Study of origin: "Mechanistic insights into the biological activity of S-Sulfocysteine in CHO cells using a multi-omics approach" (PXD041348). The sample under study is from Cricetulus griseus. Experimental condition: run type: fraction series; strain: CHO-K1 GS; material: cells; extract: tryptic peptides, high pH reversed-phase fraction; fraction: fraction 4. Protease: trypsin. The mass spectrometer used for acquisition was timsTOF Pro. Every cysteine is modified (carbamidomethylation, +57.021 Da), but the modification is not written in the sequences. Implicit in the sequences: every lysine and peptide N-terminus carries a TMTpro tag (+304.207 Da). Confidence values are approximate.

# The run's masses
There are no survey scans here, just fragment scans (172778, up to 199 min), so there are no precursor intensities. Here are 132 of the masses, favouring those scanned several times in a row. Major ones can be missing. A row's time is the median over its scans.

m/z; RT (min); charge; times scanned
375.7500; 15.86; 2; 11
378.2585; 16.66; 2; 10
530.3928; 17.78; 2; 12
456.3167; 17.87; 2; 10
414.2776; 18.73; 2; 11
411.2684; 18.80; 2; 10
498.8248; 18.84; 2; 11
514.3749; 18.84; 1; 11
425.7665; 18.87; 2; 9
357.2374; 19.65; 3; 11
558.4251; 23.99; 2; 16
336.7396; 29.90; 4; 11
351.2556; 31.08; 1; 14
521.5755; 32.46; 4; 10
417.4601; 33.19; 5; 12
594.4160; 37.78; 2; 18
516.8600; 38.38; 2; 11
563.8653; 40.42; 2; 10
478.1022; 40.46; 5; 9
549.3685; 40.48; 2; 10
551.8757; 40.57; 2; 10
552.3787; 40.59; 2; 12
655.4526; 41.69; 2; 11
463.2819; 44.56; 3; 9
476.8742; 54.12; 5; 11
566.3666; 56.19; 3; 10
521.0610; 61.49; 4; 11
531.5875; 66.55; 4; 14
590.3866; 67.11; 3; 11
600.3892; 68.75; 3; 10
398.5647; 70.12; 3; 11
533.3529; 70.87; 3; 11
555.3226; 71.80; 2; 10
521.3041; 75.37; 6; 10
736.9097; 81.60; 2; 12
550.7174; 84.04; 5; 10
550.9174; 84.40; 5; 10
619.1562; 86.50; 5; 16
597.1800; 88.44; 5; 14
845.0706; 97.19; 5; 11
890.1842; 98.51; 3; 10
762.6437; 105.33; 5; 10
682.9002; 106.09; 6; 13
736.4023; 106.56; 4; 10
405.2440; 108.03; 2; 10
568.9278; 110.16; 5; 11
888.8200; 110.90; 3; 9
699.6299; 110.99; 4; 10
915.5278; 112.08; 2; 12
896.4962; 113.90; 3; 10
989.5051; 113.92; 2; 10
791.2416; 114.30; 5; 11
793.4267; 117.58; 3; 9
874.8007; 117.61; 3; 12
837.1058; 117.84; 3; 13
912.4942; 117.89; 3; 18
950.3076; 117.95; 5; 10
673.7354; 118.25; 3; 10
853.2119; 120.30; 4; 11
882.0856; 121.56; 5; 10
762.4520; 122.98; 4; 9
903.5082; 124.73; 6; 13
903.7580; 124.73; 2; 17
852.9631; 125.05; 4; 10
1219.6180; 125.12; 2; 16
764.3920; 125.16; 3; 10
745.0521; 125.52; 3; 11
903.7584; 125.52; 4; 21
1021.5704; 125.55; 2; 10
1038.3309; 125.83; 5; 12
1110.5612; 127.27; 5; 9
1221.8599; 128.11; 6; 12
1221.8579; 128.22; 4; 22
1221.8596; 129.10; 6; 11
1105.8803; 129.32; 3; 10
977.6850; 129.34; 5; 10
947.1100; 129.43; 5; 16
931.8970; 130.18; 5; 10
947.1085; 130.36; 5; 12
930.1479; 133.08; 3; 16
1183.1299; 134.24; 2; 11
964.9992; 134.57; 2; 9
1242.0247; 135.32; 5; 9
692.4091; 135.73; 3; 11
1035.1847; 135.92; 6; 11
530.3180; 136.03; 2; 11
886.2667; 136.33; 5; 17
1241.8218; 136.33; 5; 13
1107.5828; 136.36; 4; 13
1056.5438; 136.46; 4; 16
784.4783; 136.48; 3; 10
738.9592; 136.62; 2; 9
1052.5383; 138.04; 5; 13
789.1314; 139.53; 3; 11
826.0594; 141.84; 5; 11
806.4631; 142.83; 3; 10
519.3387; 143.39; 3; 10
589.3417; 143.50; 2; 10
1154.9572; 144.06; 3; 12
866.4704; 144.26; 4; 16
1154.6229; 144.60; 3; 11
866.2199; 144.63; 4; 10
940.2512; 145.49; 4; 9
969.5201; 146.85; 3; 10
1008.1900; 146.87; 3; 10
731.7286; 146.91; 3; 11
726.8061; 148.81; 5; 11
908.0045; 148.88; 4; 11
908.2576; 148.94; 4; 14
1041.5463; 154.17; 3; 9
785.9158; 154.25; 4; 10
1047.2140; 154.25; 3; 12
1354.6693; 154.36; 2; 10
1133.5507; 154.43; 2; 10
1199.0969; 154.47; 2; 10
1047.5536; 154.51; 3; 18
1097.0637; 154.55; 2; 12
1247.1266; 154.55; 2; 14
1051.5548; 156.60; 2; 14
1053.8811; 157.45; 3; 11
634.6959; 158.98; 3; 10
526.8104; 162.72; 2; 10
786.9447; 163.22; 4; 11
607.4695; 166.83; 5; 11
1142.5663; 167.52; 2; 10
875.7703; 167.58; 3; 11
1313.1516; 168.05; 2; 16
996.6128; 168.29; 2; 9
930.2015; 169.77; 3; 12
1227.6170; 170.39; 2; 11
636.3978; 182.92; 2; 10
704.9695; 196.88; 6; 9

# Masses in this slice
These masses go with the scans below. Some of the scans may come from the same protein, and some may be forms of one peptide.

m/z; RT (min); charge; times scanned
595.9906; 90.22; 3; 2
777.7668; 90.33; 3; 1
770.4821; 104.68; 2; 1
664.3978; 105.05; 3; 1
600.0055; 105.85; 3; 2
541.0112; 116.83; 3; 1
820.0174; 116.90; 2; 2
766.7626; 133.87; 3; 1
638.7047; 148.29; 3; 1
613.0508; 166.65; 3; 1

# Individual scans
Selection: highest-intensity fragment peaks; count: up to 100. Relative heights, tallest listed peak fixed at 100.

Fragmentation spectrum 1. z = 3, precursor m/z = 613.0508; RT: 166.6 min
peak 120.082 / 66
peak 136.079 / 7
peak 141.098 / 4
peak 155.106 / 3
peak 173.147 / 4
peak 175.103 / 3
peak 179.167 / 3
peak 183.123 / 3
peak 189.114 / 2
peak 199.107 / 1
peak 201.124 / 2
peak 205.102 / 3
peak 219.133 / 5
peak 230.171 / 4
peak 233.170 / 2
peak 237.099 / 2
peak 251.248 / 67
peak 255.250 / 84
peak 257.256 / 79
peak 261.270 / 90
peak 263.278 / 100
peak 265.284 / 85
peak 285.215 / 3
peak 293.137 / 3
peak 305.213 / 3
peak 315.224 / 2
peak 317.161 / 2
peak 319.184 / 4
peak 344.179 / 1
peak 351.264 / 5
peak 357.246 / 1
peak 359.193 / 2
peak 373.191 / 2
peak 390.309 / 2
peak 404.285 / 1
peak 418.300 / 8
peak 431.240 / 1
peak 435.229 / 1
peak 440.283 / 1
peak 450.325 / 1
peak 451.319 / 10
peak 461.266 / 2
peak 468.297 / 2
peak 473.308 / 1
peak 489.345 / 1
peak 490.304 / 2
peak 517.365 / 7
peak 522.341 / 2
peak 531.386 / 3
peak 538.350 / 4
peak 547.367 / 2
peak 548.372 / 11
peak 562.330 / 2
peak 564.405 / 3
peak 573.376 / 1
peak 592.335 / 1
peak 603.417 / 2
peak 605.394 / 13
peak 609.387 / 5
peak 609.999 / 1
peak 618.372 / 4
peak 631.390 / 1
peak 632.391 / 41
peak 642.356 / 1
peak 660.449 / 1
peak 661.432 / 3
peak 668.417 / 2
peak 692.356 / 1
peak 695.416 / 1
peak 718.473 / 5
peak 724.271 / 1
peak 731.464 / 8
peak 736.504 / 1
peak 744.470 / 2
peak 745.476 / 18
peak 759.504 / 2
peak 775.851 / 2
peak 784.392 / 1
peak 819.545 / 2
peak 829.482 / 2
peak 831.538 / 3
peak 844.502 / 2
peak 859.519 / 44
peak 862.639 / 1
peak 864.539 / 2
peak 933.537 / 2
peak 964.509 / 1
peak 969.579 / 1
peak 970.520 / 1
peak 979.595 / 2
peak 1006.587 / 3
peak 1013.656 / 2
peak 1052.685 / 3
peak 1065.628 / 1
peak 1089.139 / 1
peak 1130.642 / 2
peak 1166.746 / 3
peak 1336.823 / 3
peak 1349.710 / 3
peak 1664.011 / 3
Possible sequences:
1) IVDLNFLIGPK (firm, 99%)
Annotated peaks:
120.08,imm(F)
305.21,intact tag
418.30,b1
451.32,y1
517.37,b2
548.37,y2
605.39,y3
632.39,b3
718.47,y4
745.48,b4
859.52,b5
1006.59,b6

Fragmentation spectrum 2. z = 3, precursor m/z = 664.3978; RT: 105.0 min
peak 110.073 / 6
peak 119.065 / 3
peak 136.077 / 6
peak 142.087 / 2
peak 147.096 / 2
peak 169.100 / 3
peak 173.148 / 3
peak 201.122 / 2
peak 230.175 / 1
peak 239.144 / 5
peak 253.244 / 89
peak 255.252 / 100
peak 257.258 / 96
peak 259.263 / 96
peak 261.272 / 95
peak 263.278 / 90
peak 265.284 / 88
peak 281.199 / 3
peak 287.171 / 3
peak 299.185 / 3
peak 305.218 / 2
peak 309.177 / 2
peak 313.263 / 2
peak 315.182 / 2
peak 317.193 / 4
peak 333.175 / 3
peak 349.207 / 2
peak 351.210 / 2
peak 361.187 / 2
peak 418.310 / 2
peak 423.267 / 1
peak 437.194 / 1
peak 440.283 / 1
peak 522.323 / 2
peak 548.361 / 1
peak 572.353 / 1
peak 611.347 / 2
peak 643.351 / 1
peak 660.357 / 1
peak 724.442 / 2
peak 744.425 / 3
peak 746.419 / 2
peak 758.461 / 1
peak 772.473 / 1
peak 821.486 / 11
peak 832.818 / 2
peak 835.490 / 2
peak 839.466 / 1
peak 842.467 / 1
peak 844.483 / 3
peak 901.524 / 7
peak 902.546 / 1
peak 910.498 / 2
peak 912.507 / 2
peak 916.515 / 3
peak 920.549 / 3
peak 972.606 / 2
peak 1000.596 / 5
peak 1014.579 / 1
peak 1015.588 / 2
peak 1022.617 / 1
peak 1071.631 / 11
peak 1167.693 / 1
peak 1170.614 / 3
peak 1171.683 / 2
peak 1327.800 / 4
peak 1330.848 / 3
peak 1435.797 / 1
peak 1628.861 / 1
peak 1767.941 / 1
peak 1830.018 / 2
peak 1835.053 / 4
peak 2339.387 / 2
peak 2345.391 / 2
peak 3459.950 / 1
Possible sequences: no confident match

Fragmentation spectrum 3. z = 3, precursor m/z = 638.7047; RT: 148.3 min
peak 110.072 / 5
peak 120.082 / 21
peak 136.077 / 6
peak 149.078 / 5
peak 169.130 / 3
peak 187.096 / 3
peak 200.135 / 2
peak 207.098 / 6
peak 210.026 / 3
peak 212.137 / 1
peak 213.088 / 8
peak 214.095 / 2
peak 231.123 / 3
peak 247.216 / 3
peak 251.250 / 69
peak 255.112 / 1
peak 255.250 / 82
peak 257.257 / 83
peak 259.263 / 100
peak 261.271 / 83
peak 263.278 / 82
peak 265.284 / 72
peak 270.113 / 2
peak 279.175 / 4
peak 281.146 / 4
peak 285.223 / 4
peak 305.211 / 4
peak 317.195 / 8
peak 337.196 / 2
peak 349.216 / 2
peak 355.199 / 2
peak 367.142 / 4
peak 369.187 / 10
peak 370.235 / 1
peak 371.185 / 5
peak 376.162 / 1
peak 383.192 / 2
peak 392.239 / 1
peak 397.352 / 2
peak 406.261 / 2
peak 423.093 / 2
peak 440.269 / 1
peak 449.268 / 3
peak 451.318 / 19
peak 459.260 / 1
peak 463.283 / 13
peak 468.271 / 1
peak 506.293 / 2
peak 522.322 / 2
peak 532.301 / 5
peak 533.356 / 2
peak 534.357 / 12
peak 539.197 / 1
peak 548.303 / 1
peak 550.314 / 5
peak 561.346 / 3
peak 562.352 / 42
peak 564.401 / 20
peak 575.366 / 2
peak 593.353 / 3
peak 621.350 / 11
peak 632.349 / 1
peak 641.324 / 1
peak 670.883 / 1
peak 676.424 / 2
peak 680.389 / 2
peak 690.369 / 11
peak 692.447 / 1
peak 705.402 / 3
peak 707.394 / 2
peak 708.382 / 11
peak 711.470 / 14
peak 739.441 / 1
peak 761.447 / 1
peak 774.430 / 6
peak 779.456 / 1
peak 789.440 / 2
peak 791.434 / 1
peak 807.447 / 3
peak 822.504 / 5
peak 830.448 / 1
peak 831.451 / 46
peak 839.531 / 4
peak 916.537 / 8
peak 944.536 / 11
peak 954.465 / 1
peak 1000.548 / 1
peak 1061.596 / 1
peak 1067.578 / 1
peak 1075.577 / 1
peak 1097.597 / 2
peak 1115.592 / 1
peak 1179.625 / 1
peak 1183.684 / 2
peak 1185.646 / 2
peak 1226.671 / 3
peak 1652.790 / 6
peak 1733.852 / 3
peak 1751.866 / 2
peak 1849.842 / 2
Possible sequences:
1) TGVPDGIMQFIK (firm, 99%)
Annotated peaks:
120.08,imm(F)
305.21,intact tag
383.19,internal PDGI
406.26,b1
451.32,y1
463.28,b2
534.36,a3
562.35,b3
564.40,y2
711.47,y3
774.43,b5
822.50,y4-NH3
831.45,b6
839.53,y4
916.54,a7
944.54,b7
1075.58,b8

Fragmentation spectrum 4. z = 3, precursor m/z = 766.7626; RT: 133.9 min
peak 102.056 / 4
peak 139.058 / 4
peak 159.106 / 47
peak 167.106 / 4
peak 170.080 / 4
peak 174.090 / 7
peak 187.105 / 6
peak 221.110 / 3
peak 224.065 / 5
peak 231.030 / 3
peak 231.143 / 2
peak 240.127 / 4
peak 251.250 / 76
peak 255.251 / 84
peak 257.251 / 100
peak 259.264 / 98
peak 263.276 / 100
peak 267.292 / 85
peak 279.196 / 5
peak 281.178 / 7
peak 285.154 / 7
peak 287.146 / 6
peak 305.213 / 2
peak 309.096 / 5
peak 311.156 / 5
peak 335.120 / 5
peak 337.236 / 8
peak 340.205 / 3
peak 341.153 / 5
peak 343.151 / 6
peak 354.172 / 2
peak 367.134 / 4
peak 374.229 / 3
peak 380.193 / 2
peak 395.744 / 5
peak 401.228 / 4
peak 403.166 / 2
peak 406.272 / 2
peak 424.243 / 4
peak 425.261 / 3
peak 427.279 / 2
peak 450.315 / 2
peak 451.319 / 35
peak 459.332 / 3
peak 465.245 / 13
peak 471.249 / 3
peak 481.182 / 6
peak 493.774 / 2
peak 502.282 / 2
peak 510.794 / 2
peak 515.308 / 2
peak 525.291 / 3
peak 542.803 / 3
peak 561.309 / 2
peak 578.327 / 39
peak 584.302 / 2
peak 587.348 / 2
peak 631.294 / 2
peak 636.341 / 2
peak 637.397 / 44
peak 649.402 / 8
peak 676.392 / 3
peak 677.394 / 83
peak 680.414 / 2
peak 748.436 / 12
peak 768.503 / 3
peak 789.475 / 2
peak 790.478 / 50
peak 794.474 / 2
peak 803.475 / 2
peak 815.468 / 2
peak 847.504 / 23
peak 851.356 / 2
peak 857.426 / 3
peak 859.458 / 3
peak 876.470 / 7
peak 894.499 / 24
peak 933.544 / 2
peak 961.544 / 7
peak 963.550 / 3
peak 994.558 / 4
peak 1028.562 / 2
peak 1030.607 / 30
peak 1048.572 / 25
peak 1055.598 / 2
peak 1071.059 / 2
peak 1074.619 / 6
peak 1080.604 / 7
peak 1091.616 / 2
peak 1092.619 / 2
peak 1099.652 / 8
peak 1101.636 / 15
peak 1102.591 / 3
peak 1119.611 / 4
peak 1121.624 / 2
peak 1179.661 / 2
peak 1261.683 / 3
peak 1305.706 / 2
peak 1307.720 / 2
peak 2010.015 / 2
Possible sequences:
1) CLVLGNSAVSVEQWK (firm, 99%)
Annotated peaks:
102.06,imm(E)
285.15,internal LGN
305.21,intact tag
451.32,y1
465.25,b1
578.33,b2
637.40,y2
649.40,a3
677.39,b3
748.44,y3-NH3
790.48,b4
847.50,b5
894.50,y4
933.54,a6
961.54,b6
1048.57,b7
1080.60,y6
1091.62,a8
1092.62,a8+i
1102.59,b8-NH3
1119.61,b8
1179.66,y7
1305.71,b10

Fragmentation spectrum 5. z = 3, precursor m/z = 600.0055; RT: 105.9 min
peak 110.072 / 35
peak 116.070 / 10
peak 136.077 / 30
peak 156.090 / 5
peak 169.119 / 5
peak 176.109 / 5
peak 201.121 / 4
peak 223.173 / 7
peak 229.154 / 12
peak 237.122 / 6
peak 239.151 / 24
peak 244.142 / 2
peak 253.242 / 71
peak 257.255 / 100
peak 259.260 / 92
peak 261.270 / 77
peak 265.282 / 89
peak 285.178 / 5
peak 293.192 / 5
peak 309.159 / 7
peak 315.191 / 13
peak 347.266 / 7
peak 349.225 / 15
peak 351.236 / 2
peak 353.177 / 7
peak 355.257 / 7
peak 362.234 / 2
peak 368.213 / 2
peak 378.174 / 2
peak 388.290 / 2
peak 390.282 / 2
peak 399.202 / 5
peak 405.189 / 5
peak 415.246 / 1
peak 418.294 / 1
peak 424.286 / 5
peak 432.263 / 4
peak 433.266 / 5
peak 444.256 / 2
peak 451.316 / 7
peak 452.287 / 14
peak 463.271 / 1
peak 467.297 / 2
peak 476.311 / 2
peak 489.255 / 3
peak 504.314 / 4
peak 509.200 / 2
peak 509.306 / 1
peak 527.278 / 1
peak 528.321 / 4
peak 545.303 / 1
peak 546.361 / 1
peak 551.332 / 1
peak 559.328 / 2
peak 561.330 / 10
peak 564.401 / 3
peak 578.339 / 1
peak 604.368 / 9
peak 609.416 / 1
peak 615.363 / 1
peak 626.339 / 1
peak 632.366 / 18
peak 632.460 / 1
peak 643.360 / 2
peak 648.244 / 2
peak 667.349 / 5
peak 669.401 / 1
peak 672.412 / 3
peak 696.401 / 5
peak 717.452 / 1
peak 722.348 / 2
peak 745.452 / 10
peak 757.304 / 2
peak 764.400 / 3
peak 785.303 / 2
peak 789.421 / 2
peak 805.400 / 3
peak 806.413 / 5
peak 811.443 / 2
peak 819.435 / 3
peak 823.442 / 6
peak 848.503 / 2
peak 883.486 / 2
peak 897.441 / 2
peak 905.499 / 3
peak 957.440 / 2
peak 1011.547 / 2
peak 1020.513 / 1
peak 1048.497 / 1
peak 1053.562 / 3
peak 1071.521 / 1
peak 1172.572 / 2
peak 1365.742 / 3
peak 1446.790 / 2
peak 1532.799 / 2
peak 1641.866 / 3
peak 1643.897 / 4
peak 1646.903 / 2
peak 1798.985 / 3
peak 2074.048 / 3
Possible sequences:
1) GAAGALMVYDITRR (good, 90%)
Annotated peaks:
136.08,imm(Y)
362.23,b1
415.25,y3-NH3
432.26,y3
433.27,b2
476.31,a3
504.31,b3
527.28,y8^2
528.32,y4-NH3
561.33,b4
604.37,a5
632.37,b5
643.36,y5-NH3
717.45,a6
745.45,b6
806.41,y6-NH3
823.44,y6
905.50,y7-NH3
1053.56,y8
1365.74,y12

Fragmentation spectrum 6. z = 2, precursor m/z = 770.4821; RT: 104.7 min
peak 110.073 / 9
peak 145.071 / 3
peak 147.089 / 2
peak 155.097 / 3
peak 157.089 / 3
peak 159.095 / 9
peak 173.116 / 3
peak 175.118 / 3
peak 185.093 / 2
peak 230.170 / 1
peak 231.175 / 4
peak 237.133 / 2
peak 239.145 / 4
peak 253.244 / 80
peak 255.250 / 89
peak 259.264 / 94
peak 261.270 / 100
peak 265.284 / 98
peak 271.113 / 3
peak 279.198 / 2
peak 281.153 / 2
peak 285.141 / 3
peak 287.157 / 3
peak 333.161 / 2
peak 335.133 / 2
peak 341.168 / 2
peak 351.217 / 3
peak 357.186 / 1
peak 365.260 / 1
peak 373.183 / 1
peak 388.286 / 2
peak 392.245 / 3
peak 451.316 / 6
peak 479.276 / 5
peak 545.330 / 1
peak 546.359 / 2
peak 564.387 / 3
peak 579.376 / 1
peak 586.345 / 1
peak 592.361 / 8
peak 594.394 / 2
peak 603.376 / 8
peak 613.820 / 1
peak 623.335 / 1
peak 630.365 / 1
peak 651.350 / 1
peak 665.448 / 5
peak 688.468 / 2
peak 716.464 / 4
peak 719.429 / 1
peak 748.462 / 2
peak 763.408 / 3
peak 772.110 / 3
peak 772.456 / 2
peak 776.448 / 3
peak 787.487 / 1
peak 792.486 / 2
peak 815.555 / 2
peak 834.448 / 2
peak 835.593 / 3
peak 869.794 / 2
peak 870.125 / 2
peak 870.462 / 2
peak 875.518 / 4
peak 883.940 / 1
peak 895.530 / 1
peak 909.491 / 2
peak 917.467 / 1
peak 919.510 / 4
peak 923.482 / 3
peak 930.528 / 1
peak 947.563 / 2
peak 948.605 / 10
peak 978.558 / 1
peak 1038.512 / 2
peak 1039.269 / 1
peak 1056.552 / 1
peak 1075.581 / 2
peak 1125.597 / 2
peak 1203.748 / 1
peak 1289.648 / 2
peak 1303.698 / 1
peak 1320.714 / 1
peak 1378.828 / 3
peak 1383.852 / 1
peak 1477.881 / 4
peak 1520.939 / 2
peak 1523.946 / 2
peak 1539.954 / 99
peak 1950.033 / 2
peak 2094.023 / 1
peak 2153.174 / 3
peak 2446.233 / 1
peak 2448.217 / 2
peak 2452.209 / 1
Possible sequences:
1) SSLPSVTLK (tentative, 50%)
Annotated peaks:
392.25,b1
451.32,y1
479.28,b2
592.36,b3
665.45,y3
776.45,b5
875.52,b6
948.61,y6
1539.95,parent

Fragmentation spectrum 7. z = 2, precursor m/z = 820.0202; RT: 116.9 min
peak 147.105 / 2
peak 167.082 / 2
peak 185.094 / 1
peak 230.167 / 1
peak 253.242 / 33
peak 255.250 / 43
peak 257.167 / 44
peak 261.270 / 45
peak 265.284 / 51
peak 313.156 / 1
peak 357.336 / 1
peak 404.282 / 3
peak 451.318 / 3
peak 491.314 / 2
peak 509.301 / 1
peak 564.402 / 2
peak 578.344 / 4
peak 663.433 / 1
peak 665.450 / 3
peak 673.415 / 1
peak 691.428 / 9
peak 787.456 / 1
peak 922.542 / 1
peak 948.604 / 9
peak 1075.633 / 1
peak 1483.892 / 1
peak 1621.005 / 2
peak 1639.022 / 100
Possible sequences:
1) VSSLPSVTLK (good, 90%)
Annotated peaks:
404.28,b1
451.32,y1
491.31,b2
564.40,y2
578.34,b3
663.43,a4
665.45,y3
673.42,b4-H2O
691.43,b4
948.60,y6
1075.63,b8
1639.02,parent

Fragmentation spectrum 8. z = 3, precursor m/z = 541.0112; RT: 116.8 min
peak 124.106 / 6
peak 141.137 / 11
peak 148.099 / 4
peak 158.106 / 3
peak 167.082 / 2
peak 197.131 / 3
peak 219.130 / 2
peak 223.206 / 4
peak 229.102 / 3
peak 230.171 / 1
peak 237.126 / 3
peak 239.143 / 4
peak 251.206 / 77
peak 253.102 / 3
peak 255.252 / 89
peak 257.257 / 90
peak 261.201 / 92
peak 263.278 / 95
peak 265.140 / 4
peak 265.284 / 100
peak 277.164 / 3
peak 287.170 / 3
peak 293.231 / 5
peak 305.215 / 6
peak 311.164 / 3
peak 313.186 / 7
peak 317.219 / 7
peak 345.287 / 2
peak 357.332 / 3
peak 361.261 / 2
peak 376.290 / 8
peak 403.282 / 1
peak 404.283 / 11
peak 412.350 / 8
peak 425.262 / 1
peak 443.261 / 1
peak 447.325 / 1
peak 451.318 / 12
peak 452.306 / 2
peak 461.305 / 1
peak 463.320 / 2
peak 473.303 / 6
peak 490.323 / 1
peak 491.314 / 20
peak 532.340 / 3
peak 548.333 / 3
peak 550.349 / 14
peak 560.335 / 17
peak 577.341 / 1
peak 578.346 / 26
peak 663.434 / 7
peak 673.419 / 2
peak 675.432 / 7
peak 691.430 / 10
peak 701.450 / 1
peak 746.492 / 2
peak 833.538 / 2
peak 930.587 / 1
Compared with scan 7, this peptide measures about 18.01 Da lighter. Shared peaks include that scan's b1, b2, b3, b4 and y1. Moved by the same mass: that scan's y6 to 930.59.
Possible sequences:
1) VSSLPSVT[Dehydrated]LK (tentative, 55%)
2) VSSLPS[Dehydrated]VTLK (speculative, 35%)
Too few site-determining ions to place the modification firmly.
Annotated peaks for the leading candidate:
305.22,intact tag
376.29,a1
404.28,b1
451.32,y1
463.32,a2
473.30,b2-H2O
491.31,b2
550.35,a3
560.34,b3-H2O
578.35,b3
663.43,a4
673.42,b4-H2O
691.43,b4
833.54,y5
930.59,y6

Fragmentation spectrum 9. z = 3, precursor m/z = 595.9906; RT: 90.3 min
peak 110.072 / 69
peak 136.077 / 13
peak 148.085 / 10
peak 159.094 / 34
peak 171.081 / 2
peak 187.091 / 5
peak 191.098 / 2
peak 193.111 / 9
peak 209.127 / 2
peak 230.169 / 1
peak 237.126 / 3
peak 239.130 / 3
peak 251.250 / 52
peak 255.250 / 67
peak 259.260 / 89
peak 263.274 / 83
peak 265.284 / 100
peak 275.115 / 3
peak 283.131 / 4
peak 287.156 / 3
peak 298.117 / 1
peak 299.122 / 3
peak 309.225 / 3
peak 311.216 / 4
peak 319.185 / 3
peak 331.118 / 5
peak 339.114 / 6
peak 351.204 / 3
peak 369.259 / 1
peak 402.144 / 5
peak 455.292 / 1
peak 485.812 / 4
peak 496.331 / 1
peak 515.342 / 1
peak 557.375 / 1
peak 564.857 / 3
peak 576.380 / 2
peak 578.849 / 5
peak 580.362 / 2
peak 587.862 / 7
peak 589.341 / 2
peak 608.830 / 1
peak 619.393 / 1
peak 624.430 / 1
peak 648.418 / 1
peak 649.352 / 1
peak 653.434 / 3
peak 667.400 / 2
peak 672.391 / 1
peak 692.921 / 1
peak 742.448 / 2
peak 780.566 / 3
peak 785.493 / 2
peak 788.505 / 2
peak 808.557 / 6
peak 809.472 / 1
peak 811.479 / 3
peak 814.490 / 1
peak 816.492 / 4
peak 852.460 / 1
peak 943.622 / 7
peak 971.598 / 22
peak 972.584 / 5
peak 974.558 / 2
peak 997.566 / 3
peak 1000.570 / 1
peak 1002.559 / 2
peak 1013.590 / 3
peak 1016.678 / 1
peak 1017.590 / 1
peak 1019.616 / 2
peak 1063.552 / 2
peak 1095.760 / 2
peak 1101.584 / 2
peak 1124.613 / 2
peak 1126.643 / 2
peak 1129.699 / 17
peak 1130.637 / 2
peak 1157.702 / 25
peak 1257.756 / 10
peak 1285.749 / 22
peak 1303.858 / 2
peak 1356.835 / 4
Possible sequences: not identified

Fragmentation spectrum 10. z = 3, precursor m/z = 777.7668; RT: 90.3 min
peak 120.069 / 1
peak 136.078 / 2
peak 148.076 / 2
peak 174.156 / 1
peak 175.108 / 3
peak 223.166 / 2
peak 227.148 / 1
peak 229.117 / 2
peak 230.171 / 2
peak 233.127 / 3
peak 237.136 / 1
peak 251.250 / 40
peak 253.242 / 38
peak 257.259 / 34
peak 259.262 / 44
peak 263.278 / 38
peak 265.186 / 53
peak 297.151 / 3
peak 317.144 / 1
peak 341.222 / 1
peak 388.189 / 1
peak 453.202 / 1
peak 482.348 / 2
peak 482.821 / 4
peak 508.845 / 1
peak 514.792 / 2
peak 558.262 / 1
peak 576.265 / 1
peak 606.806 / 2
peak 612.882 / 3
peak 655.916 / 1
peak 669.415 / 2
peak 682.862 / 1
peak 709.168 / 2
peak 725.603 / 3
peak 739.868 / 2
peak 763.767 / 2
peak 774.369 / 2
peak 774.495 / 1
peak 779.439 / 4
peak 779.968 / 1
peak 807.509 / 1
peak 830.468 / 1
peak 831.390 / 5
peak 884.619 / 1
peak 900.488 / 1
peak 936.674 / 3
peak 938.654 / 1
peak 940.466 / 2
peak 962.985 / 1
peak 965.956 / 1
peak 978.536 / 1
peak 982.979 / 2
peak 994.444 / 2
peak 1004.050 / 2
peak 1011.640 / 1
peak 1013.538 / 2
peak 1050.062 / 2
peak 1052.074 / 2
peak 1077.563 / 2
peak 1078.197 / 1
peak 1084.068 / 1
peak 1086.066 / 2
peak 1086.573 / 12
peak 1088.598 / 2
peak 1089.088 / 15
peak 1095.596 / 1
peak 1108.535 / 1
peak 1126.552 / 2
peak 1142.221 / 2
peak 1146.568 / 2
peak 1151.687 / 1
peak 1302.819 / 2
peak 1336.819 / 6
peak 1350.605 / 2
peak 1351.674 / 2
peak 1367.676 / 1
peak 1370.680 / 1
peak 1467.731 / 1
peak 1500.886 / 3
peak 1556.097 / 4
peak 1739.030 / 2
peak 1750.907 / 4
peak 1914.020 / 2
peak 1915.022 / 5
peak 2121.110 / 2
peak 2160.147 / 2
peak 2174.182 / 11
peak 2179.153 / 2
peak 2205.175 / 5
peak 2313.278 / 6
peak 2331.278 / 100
Possible sequences:
1) LNKPYIYGPTSQGER (good, 90%)
Annotated peaks:
136.08,imm(Y)
482.82,b3^2
558.26,y5-H2O
576.27,y5
612.88,b5^2
669.42,b6^2
774.37,y7
831.39,y8
900.49,y13^2
994.44,y9
1350.61,y12-NH3
1367.68,y12
1500.89,b7
1739.03,b10-NH3
1914.02,y14
2331.28,parent

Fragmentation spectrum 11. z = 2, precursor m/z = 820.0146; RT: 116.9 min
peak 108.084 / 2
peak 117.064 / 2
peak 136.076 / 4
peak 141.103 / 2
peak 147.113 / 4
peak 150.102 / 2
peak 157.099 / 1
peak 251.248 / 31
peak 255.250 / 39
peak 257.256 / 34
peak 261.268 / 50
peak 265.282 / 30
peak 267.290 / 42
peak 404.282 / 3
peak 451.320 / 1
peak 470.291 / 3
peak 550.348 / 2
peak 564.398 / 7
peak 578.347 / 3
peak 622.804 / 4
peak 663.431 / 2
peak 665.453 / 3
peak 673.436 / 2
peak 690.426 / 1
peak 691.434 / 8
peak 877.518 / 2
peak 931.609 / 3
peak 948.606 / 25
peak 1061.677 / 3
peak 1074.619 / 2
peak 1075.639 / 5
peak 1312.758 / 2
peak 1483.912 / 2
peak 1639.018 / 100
Same precursor as scan 7 and at about the same time. Shared peaks include that scan's b1, b3, b4, b8, y1, y2, y3 and y6.
Possible sequences:
1) VSSLPSVTLK (good, 90%)
Annotated peaks:
404.28,b1
451.32,y1
550.35,a3
564.40,y2
578.35,b3
665.45,y3
691.43,b4
948.61,y6
1061.68,y7
1075.64,b8

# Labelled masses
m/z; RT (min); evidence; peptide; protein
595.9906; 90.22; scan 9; not assigned; -
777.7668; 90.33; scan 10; LNKPYIYGPTSQGER; General transcription and DNA repair factor IIH helicase/translocase subunit XPB (G3HKJ3)
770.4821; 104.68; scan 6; SSLPSVTLK (only a guess); Ctsd, if the peptide is right
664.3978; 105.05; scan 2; not assigned; -
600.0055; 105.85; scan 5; GAAGALMVYDITRR; Rab14
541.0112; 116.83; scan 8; VSSLPSVT[Dehydrated]LK (site uncertain); Ctsd
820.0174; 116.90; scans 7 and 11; VSSLPSVTLK; Ctsd
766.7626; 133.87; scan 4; CLVLGNSAVSVEQWK; General transcription and DNA repair factor IIH helicase/translocase subunit XPB (G3HKJ3)
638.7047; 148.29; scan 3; TGVPDGIMQFIK; General transcription and DNA repair factor IIH helicase/translocase subunit XPB (G3HKJ3)
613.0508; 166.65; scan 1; IVDLNFLIGPK; General transcription and DNA repair factor IIH helicase/translocase subunit XPB (G3HKJ3)

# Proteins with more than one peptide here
- Scans 1, 3, 4 and 10: 4 peptides of General transcription and DNA repair factor IIH helicase/translocase subunit XPB (I79_011220, G3HKJ3). These scans cover residues 621-632, 836-850, 952-962 and 1010-1024 of its 1183 residues.